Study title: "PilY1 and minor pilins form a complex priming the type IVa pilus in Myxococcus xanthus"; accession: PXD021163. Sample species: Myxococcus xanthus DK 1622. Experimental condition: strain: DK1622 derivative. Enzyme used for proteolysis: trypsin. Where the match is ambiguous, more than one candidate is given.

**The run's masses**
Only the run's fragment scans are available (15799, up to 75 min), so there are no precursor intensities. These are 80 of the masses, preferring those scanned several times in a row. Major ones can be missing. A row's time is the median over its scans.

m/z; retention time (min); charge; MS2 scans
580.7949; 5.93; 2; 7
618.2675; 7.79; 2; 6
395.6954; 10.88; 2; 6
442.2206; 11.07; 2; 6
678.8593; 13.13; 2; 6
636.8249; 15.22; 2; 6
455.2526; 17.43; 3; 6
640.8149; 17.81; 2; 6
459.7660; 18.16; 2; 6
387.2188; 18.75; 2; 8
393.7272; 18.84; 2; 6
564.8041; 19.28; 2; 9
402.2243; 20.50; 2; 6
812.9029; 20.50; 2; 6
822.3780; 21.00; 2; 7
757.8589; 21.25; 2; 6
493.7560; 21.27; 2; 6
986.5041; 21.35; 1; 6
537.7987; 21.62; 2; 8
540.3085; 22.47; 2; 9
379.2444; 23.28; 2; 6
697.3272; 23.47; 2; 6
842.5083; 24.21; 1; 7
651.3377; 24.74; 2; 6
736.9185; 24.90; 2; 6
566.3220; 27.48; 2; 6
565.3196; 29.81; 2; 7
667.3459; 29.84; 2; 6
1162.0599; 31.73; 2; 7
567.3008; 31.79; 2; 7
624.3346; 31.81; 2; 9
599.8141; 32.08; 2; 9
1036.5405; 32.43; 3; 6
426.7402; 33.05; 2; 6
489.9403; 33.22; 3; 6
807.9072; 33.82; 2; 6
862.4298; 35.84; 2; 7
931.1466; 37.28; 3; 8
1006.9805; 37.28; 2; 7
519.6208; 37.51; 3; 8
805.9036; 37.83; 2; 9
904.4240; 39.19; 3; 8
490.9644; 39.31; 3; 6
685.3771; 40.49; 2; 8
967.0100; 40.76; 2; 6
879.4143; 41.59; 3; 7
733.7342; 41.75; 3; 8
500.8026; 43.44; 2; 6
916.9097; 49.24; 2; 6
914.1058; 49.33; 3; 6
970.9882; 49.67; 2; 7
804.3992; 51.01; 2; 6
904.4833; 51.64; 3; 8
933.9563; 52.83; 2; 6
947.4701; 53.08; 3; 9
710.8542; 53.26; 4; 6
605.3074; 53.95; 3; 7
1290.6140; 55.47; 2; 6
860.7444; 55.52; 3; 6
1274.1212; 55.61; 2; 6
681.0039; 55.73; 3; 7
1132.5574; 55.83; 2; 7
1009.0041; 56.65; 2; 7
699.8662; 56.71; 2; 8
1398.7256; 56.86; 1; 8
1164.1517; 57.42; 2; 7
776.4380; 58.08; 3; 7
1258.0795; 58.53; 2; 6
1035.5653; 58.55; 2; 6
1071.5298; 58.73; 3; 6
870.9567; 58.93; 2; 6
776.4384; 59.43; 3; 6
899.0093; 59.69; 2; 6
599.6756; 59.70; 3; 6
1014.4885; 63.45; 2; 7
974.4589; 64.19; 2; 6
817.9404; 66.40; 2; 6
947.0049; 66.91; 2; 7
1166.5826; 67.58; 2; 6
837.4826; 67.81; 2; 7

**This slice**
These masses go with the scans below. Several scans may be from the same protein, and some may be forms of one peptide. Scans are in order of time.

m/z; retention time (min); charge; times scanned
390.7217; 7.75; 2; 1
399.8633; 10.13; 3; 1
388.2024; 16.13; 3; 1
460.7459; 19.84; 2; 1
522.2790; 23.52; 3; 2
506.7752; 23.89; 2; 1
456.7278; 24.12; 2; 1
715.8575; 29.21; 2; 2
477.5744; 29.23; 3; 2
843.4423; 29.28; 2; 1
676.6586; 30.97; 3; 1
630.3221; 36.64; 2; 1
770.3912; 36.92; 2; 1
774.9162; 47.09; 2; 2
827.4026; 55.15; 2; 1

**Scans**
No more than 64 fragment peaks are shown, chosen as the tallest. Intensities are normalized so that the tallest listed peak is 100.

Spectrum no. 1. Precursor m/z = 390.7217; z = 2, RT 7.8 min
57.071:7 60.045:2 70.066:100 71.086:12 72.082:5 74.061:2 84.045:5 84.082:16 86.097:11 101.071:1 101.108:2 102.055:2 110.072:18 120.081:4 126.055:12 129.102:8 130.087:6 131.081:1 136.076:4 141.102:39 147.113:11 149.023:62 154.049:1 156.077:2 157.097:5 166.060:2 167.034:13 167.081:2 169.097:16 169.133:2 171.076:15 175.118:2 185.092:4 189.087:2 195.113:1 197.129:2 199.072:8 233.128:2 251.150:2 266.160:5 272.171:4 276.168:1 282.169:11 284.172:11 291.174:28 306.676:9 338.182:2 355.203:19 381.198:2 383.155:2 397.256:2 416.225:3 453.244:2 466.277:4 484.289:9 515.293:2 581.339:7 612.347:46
Rank 1: APPVSGPR
Match confidence: high, 99%
What each peak is: 60.045 = imm. S, 70.066 = imm. P, 72.082 = imm. V, 141.102 = a2, 169.097 = b2, 169.133 = int(PV-CO), 175.118 = y1, 195.113 = int(PP), 197.129 = int(PV), 272.171 = y2, 306.676 = y6 2+, 355.203 = y7 2+, 416.225 = y4, 515.293 = y5, 612.347 = y6

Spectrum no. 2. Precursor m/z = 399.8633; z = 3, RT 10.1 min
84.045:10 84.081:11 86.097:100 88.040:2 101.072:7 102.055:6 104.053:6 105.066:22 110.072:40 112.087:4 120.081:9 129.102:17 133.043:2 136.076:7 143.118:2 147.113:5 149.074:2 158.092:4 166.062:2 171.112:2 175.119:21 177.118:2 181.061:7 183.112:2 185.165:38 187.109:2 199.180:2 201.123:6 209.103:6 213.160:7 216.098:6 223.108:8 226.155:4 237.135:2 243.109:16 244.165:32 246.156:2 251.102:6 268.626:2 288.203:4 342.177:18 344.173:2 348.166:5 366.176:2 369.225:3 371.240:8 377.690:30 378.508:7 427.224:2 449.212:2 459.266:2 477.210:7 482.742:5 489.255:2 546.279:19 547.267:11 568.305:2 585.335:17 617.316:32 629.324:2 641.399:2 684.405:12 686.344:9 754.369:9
Rank 1: SQEVHAGQWR
Match confidence: high, 99%
What each peak is: 84.045 = imm. E-H2O, 101.072 = imm. Q, 102.055 = imm. E, 110.072 = imm. H, 112.087 = imm. R-NH3, 158.092 = y1-NH3, 175.119 = y1, 216.098 = b2, 344.173 = y2-NH3, 348.166 = int(EVH-H2O), 366.176 = int(EVH), 377.690 = y6 2+, 427.224 = y7 2+, 482.742 = y8-H2O 2+, 489.255 = y3, 546.279 = y4, 547.267 = y9-NH3 2+, 617.316 = y5, 754.369 = y6

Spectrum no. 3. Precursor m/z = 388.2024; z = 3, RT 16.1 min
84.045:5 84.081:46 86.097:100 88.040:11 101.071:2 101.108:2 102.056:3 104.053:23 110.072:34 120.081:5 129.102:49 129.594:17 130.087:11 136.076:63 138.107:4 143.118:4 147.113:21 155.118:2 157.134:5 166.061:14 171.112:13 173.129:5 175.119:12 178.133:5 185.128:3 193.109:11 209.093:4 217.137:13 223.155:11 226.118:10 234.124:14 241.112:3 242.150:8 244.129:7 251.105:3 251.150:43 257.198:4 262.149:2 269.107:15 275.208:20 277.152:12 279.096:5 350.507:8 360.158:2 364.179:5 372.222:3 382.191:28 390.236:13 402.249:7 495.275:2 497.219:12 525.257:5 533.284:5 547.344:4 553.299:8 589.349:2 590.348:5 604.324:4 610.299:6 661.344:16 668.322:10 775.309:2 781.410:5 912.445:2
Rank 1: LHMLDYDKK
Match confidence: high, 99%
What each peak is: 84.081 = imm. K-NH3, 86.097 = imm. L/I, 88.040 = imm. D, 101.108 = imm. K, 104.053 = imm. M, 110.072 = imm. H, 129.102 = y1-H2O, 129.594 = y2-NH3 2+, 130.087 = y1-NH3, 136.076 = imm. Y, 138.107 = y2 2+, 147.113 = y1, 223.155 = a2, 241.112 = int(HM-CO), 244.129 = int(DK), 251.150 = b2, 257.198 = y2-H2O, 269.107 = int(HM), 275.208 = y2, 277.152 = y4 2+, 279.096 = int(DY), 350.507 = y8 3+, 360.158 = int(MLD), 364.179 = b3-H2O, 372.222 = y3-H2O, 382.191 = b3, 390.236 = y3, 495.275 = b4, 497.219 = int(HMLD), 525.257 = y8 2+, 553.299 = y4, 610.299 = b5, 668.322 = y5, 781.410 = y6, 912.445 = y7
Likely also present: LGAMAGVR (2+), giving 171.112 = b2, 175.119 = y1, 242.150 = b3, 402.249 = y4, 533.284 = y5, 604.324 = y6, 661.344 = y7

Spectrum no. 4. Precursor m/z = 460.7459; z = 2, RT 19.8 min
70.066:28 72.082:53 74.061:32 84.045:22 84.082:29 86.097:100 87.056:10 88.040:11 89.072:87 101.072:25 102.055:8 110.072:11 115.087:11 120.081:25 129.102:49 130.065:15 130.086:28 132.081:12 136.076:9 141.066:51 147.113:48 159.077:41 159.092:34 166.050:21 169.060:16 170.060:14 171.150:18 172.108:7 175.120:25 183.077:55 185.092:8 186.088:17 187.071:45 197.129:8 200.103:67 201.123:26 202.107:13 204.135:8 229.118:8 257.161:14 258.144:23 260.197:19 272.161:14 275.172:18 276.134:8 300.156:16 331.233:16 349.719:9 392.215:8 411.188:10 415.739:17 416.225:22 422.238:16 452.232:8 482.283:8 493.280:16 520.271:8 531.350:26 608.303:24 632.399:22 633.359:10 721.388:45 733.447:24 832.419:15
Rank 1: AQLDAFQK
Match confidence: high, 99%
What each peak is: 84.045 = imm. Q-NH3, 84.082 = imm. K-NH3, 86.097 = imm. L/I, 88.040 = imm. D, 101.072 = imm. Q, 120.081 = imm. F, 129.102 = y1-H2O, 130.086 = y1-NH3, 147.113 = y1, 172.108 = a2, 183.077 = b2-NH3, 200.103 = b2, 257.161 = y2-H2O, 258.144 = y2-NH3, 275.172 = y2, 300.156 = int(LDA), 411.188 = b4-NH3, 416.225 = y7-H2O 2+, 422.238 = y3, 452.232 = p-NH3 2+, 493.280 = y4, 608.303 = y5, 721.388 = y6, 832.419 = y7-NH3

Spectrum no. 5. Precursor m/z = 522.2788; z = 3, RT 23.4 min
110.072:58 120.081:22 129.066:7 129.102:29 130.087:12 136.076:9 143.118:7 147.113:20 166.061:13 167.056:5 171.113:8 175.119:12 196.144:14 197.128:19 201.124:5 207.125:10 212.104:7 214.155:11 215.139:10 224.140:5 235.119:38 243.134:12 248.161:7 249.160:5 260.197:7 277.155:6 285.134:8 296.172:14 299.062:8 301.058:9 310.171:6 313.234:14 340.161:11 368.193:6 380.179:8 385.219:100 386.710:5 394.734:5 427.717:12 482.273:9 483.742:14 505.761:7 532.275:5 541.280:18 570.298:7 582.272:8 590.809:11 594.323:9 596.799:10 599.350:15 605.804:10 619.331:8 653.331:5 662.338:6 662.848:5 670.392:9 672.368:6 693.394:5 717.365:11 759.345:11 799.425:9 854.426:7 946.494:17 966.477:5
Rank 1: RLDPHFEAPNQIK
Match confidence: high, 99%
What each peak is: 110.072 = imm. H, 120.081 = imm. F, 129.102 = y1-H2O, 130.087 = y1-NH3, 147.113 = y1, 207.125 = int(PH-CO), 212.104 = int(PN), 235.119 = int(PH), 260.197 = y2, 285.134 = int(HF), 310.171 = b5 2+, 340.161 = int(PNQ), 368.193 = b3-NH3, 385.219 = b3, 482.273 = b4, 483.742 = b8 2+, 532.275 = b9 2+, 590.809 = y10 2+, 599.350 = y5, 619.331 = b5, 670.392 = y6, 799.425 = y7, 946.494 = y8, 966.477 = b8

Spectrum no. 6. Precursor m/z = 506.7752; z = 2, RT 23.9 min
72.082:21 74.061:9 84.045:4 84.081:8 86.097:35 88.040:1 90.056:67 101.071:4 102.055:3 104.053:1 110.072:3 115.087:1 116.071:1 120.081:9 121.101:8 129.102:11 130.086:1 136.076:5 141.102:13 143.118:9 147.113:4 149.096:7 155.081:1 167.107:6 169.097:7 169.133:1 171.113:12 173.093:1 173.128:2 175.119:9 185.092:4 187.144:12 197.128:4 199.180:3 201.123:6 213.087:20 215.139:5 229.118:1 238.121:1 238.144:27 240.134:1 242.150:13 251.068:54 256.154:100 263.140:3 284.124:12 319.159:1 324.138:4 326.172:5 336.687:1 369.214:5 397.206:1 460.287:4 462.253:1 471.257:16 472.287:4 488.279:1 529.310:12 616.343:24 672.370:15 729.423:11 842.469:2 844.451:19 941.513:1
Rank 1: APDLSGPSLR
Match confidence: high, 99%
What each peak is: 86.097 = imm. L/I, 88.040 = imm. D, 141.102 = a2, 155.081 = int(GP), 169.097 = b2, 173.128 = int(LS-CO), 175.119 = y1, 185.092 = int(PS), 201.123 = int(LS), 213.087 = int(PD), 229.118 = int(DL), 256.154 = y5-H2O 2+, 284.124 = b3, 326.172 = int(PDL), 369.214 = a4, 397.206 = b4, 462.253 = y9-H2O 2+, 471.257 = y9 2+, 472.287 = y4, 529.310 = y5, 616.343 = y6, 729.423 = y7, 844.451 = y8, 941.513 = y9

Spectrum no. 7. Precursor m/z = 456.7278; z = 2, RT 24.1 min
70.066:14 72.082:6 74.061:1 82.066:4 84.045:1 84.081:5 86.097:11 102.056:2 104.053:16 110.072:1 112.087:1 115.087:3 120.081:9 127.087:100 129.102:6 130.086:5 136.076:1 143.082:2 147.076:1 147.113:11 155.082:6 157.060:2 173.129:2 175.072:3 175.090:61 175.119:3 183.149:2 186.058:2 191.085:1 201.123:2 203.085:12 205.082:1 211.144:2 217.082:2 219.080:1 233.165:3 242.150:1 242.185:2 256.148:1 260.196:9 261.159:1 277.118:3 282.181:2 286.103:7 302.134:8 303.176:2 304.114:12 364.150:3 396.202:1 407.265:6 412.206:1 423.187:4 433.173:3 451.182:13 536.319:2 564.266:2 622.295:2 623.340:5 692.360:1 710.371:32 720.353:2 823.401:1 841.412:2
Rank 1: AMSSEFIK
Match confidence: high, 99%
What each peak is: 84.045 = imm. E-H2O, 84.081 = imm. K-NH3, 86.097 = imm. L/I, 102.056 = imm. E, 104.053 = imm. M, 120.081 = imm. F, 129.102 = y1-H2O, 130.086 = y1-NH3, 147.076 = int(SS-CO), 147.113 = y1, 157.060 = int(SS-H2O), 175.072 = int(SS), 175.090 = a2, 191.085 = int(MS-CO), 203.085 = b2, 217.082 = int(SE), 219.080 = int(MS), 233.165 = int(FI-CO), 242.185 = y2-H2O, 260.196 = y2, 261.159 = int(FI), 277.118 = int(EF), 286.103 = int(SSE-H2O), 304.114 = int(SSE), 364.150 = int(SEF), 407.265 = y3, 412.206 = y7-H2O 2+, 451.182 = int(SSEF), 623.340 = y5, 692.360 = y6-H2O, 710.371 = y6, 823.401 = y7-H2O, 841.412 = y7

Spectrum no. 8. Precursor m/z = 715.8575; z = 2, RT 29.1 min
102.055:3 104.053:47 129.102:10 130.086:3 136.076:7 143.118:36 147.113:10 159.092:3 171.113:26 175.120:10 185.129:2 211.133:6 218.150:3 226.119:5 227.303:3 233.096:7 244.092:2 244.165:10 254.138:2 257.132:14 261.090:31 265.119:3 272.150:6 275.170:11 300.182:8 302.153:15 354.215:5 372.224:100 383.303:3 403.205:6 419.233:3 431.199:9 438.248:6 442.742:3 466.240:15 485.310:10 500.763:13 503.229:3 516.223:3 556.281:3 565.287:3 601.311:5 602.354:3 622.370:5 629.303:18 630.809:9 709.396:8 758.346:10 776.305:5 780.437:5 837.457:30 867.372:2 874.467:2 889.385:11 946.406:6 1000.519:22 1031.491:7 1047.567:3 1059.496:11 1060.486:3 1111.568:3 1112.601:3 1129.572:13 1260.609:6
Rank 1: GIMEYGASHIPGAK
Match confidence: high, 99%
What each peak is: 102.055 = imm. E, 104.053 = imm. M, 129.102 = y1-H2O, 130.086 = y1-NH3, 136.076 = imm. Y, 143.118 = a2, 147.113 = y1, 171.113 = b2, 218.150 = y2, 226.119 = int(PGA), 233.096 = int(ME-CO), 261.090 = int(ME), 275.170 = y3, 302.153 = b3, 354.215 = y4-H2O, 372.224 = y4, 403.205 = a4, 419.233 = y9 2+, 431.199 = b4, 485.310 = y5, 500.763 = y10 2+, 556.281 = y11-H2O 2+, 565.287 = y11 2+, 622.370 = y6, 630.809 = y12 2+, 709.396 = y7, 780.437 = y8, 837.457 = y9, 946.406 = b9, 1000.519 = y10, 1059.496 = b10, 1111.568 = y11-H2O, 1129.572 = y11, 1260.609 = y12

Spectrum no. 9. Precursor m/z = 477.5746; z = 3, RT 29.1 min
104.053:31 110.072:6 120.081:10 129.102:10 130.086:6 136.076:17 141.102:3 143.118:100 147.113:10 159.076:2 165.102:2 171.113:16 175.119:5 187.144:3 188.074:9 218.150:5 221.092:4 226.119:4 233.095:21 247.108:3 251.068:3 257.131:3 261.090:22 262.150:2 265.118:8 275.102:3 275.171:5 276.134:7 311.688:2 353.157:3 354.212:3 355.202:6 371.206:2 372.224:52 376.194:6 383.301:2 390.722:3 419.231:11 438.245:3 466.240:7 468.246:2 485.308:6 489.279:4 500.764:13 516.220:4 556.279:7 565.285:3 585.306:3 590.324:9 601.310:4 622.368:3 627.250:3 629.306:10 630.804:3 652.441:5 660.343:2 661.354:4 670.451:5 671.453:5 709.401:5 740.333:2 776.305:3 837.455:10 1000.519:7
The same neutral mass as scan 8, at another charge and at about the same time. The peaks in common include that scan's y6, y7, y9, y9 2+, y10, y10 2+, y11 2+ and y12 2+.
Rank 1: GIMEYGASHIPGAK
Match confidence: high, 99%
What each peak is: 104.053 = imm. M, 110.072 = imm. H, 129.102 = y1-H2O, 130.086 = y1-NH3, 136.076 = imm. Y, 143.118 = a2, 147.113 = y1, 159.076 = int(AS), 171.113 = b2, 218.150 = y2, 221.092 = int(YG), 226.119 = int(PGA), 233.095 = int(ME-CO), 261.090 = int(ME), 275.171 = y3, 311.688 = y6 2+, 353.157 = int(GASH), 354.212 = y4-H2O, 355.202 = y7 2+, 372.224 = y4, 390.722 = y8 2+, 419.231 = y9 2+, 485.308 = y5, 500.764 = y10 2+, 556.279 = y11-H2O 2+, 565.285 = y11 2+, 622.368 = y6, 630.804 = y12 2+, 709.401 = y7, 837.455 = y9, 1000.519 = y10

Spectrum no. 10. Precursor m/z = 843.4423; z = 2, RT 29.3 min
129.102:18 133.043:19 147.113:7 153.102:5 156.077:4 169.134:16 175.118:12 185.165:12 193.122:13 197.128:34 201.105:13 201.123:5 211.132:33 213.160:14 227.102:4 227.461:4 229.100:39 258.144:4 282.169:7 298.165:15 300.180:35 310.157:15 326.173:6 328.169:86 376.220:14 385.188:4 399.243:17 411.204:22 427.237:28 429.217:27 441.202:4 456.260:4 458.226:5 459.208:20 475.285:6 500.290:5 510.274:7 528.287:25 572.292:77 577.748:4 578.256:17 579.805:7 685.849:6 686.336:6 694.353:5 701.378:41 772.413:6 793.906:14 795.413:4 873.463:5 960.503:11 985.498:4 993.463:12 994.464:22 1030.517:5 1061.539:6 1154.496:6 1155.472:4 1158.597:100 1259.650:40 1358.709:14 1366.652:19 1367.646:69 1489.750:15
Rank 1: VPMVTPTSTAPEVTQK
Match confidence: high, 99%
What each peak is: 129.102 = y1-H2O, 147.113 = y1, 169.134 = a2, 197.128 = b2, 201.105 = int(PM-CO), 201.123 = int(VT), 227.102 = int(PE), 229.100 = int(PM), 258.144 = y2-NH3, 300.180 = a3, 310.157 = b3-H2O, 326.173 = int(PEV), 328.169 = b3, 376.220 = y3, 399.243 = a4, 427.237 = b4, 429.217 = int(PMVT), 458.226 = int(EVTQ), 475.285 = y4, 500.290 = a5, 510.274 = b5-H2O, 528.287 = b5, 579.805 = y11 2+, 701.378 = y6, 772.413 = y7, 793.906 = y15 2+, 795.413 = b8-H2O, 873.463 = y8, 960.503 = y9, 985.498 = b10, 1061.539 = y10, 1158.597 = y11, 1259.650 = y12, 1358.709 = y13, 1489.750 = y14

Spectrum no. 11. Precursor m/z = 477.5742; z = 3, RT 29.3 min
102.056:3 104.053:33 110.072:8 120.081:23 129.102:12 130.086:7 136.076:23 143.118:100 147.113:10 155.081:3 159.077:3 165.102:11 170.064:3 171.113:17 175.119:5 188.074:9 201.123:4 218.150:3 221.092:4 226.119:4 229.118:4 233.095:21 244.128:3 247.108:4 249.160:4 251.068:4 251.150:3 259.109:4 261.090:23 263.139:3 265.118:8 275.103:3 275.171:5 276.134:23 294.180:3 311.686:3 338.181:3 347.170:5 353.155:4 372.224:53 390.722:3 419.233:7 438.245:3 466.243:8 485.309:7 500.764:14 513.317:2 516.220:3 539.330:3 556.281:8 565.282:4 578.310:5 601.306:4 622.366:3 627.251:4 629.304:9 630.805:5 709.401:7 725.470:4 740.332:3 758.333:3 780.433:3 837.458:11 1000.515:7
Same neutral mass as scan 8, at another charge and at about the same time. Shared peaks include that scan's y7, y8, y9, y9 2+, y10, y10 2+, y11 2+ and y12 2+.
Rank 1: GIMEYGASHIPGAK
Match confidence: high, 99%
What each peak is: 102.056 = imm. E, 104.053 = imm. M, 110.072 = imm. H, 129.102 = y1-H2O, 130.086 = y1-NH3, 136.076 = imm. Y, 143.118 = a2, 147.113 = y1, 155.081 = int(PG), 159.077 = int(AS), 171.113 = b2, 201.123 = y2-NH3, 218.150 = y2, 221.092 = int(YG), 226.119 = int(PGA), 233.095 = int(ME-CO), 251.150 = int(HI), 261.090 = int(ME), 275.171 = y3, 311.686 = y6 2+, 338.181 = int(SHI), 353.155 = int(GASH), 372.224 = y4, 390.722 = y8 2+, 419.233 = y9 2+, 485.309 = y5, 500.764 = y10 2+, 556.281 = y11-H2O 2+, 565.282 = y11 2+, 622.366 = y6, 630.805 = y12 2+, 709.401 = y7, 780.433 = y8, 837.458 = y9, 1000.515 = y10

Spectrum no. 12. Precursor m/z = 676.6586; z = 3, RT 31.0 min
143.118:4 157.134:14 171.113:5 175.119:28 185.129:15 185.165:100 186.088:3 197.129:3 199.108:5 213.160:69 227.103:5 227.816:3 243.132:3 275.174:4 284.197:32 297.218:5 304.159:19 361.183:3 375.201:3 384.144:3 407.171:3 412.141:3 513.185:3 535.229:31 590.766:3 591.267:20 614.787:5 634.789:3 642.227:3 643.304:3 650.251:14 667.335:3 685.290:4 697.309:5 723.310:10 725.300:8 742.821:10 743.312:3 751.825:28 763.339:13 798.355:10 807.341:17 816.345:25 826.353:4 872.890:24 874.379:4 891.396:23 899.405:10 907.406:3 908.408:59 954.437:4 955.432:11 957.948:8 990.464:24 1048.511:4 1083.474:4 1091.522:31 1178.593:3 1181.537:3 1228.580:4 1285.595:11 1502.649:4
Rank 1: LVALEGC[Carbamidomethyl]GHTVQLDC[Carbamidomethyl]AER
Match confidence: high, 99%
What each peak is: 143.118 = int(VA-CO), 157.134 = int(AL-CO), 171.113 = int(VA), 175.119 = y1, 185.129 = int(AL), 185.165 = a2, 213.160 = b2, 243.132 = int(LE), 284.197 = b3, 304.159 = y2, 375.201 = y3, 412.141 = int(GC[Carbamidomethyl]GH), 535.229 = y4, 614.787 = y10 2+, 634.789 = y11-NH3 2+, 643.304 = y11 2+, 650.251 = y5, 723.310 = y12 2+, 742.821 = y13-H2O 2+, 743.312 = y13-NH3 2+, 751.825 = y13 2+, 763.339 = y6, 807.341 = y14-H2O 2+, 816.345 = y14 2+, 872.890 = y15 2+, 874.379 = y7-NH3, 891.396 = y7, 899.405 = y16-H2O 2+, 908.408 = y16 2+, 957.948 = y17 2+, 990.464 = y8, 1091.522 = y9, 1228.580 = y10, 1285.595 = y11, 1502.649 = y13

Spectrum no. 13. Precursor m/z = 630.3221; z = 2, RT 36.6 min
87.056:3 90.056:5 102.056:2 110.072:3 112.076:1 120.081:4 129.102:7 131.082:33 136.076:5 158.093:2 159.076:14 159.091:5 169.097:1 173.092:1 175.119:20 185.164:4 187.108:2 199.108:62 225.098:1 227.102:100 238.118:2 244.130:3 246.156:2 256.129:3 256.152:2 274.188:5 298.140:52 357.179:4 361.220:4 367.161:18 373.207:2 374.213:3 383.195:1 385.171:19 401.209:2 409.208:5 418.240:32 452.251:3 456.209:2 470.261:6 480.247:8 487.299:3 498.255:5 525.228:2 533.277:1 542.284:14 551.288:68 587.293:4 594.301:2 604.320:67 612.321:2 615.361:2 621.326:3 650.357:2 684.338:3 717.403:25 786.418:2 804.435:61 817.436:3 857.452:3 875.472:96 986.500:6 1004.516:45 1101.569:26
Rank 1: SAPEASIWGSVR
Match confidence: high, 99%
What each peak is: 102.056 = imm. E, 131.082 = a2, 158.093 = y1-NH3, 159.076 = b2, 159.091 = imm. W, 169.097 = int(AP), 175.119 = y1, 187.108 = int(SV), 199.108 = int(PE-CO), 227.102 = int(PE), 238.118 = b3-H2O, 244.130 = int(GSV), 256.129 = b3, 274.188 = y2, 298.140 = int(APE), 357.179 = a4, 361.220 = y3, 367.161 = b4-H2O, 385.171 = b4, 418.240 = y4, 456.209 = b5, 498.255 = int(PEASI), 525.228 = b6-H2O, 542.284 = y10-H2O 2+, 551.288 = y10 2+, 587.293 = y5-NH3, 604.320 = y5, 684.338 = int(PEASIW), 717.403 = y6, 786.418 = y7-H2O, 804.435 = y7, 875.472 = y8, 986.500 = y9-H2O, 1004.516 = y9, 1101.569 = y10

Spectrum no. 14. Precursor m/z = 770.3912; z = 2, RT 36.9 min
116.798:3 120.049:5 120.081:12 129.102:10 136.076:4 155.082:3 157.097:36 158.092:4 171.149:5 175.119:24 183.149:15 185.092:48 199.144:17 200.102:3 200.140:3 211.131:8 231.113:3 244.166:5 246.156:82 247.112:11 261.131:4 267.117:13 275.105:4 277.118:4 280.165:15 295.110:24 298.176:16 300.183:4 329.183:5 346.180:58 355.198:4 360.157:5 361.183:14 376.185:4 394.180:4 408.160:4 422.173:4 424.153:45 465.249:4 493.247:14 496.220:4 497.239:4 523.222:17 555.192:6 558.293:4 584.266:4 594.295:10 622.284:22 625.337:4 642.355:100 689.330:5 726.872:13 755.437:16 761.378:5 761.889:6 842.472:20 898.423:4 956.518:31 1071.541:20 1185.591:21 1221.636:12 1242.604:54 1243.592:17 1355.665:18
Rank 1: SPLGNDNSLPALDAR
Match confidence: high, 99%
What each peak is: 157.097 = a2, 158.092 = y1-NH3, 175.119 = y1, 185.092 = b2, 246.156 = y2, 280.165 = b3-H2O, 298.176 = b3, 355.198 = b4, 361.183 = y3, 584.266 = b6, 625.337 = y6-NH3, 642.355 = y6, 726.872 = y14 2+, 755.437 = y7, 761.378 = p-H2O 2+, 842.472 = y8, 898.423 = b9, 956.518 = y9, 1071.541 = y10, 1185.591 = y11, 1242.604 = y12

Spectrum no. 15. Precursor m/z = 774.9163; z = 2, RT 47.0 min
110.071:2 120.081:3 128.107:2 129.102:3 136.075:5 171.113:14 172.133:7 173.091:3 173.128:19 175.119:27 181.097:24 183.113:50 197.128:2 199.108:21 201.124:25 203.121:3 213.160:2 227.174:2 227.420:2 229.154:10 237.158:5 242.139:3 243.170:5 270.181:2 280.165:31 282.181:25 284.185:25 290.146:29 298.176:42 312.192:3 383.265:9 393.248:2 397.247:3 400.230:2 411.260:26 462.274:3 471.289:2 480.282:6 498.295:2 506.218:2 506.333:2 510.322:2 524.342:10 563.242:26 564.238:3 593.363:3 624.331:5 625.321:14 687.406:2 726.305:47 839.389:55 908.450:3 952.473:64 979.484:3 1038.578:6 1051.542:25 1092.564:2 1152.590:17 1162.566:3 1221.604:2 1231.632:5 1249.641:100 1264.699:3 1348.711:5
Rank 1: VTVPTVIIYGTDDR
Match confidence: high, 99%
What each peak is: 136.075 = imm. Y, 171.113 = int(PT-CO), 173.128 = a2, 175.119 = y1, 181.097 = int(PT-H2O), 183.113 = b2-H2O, 197.128 = int(VP), 199.108 = int(PT), 201.124 = b2, 213.160 = int(VI), 227.174 = int(II), 280.165 = int(TVP-H2O), 282.181 = b3-H2O, 290.146 = y2, 298.176 = int(TVP), 397.247 = b4, 411.260 = int(PTVI), 480.282 = b5-H2O, 498.295 = b5, 506.218 = y4, 524.342 = int(PTVII), 563.242 = y5, 625.321 = y11 2+, 687.406 = int(PTVIIY), 726.305 = y6, 839.389 = y7, 952.473 = y8, 1051.542 = y9, 1152.590 = y10, 1231.632 = y11-H2O, 1249.641 = y11, 1348.711 = y12

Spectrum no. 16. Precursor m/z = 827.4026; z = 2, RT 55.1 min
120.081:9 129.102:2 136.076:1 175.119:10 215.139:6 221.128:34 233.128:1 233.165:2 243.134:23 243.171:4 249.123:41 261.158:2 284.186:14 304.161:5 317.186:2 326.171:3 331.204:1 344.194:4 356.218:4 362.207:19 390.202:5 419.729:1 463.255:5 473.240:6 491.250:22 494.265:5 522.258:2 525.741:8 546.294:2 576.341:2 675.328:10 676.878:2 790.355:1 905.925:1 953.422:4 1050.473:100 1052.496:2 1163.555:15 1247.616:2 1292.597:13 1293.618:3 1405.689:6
Rank 1: TFLEIPYDELEER
Match confidence: high, 99%
What each peak is: 120.081 = imm. F, 136.076 = imm. Y, 175.119 = y1, 215.139 = int(LE-CO), 221.128 = a2, 233.165 = int(FL-CO), 243.134 = int(LE), 249.123 = b2, 261.158 = int(FL), 304.161 = y2, 344.194 = b3-H2O, 356.218 = int(LEI), 362.207 = b3, 390.202 = int(FLE), 463.255 = a4, 473.240 = b4-H2O, 491.250 = b4, 525.741 = y8 2+, 546.294 = y4, 675.328 = y5, 790.355 = y6, 953.422 = y7, 1050.473 = y8, 1163.555 = y9, 1292.597 = y10, 1405.689 = y11

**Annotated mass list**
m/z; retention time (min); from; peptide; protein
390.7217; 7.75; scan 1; APPVSGPR; Uncharacterized protein (Q1D8E7)
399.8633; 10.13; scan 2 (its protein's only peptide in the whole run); SQEVHAGQWR; serA (rests on one peptide)
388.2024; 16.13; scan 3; LHMLDYDKK; glnA
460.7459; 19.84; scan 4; AQLDAFQK; Hydrolase, alpha/beta fold family (Q1DFS1)
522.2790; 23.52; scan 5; RLDPHFEAPNQIK; glnA
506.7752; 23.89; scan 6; APDLSGPSLR; Receptor family ligand-binding protein (Q1DD62)
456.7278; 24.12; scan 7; AMSSEFIK; Hydrolase, alpha/beta fold family (Q1DFS1)
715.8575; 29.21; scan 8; GIMEYGASHIPGAK; Hydrolase, alpha/beta fold family (Q1DFS1)
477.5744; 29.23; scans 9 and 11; GIMEYGASHIPGAK; Hydrolase, alpha/beta fold family (Q1DFS1)
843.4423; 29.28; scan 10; VPMVTPTSTAPEVTQK; Receptor family ligand-binding protein (Q1DD62)
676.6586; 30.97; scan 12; LVALEGC[Carbamidomethyl]GHTVQLDC[Carbamidomethyl]AER; Hydrolase, alpha/beta fold family (Q1DFS1)
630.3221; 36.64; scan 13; SAPEASIWGSVR; Hydrolase, alpha/beta fold family (Q1DFS1)
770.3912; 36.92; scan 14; SPLGNDNSLPALDAR; Uncharacterized protein (Q1D8E7)
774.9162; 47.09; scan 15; VTVPTVIIYGTDDR; Hydrolase, alpha/beta fold family (Q1DFS1)
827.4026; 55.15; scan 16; TFLEIPYDELEER; glnA

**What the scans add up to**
- Scans 1 and 14: 2 peptides of Uncharacterized protein (MXAN_2865, Q1D8E7). These scans cover residues 157-171 and 219-226 of its 392 residues.
- Scans 3, 5 and 16: 3 peptides of Glutamine synthetase (glnA, Q1DDV0). These scans cover residues 8-20, 65-73 and 335-347 of its 479 residues.
- Scans 4, 7, 8, 9, 11, 12, 13 and 15: 6 peptides of Hydrolase, alpha/beta fold family (MXAN_0220, Q1DFS1). These scans cover residues 99-106, 199-218, 272-285 and 299-330 of its 396 residues.
- Scans 6 and 10: 2 peptides of Receptor family ligand-binding protein (MXAN_1151, Q1DD62). These scans cover residues 98-113 and 299-308 of its 354 residues.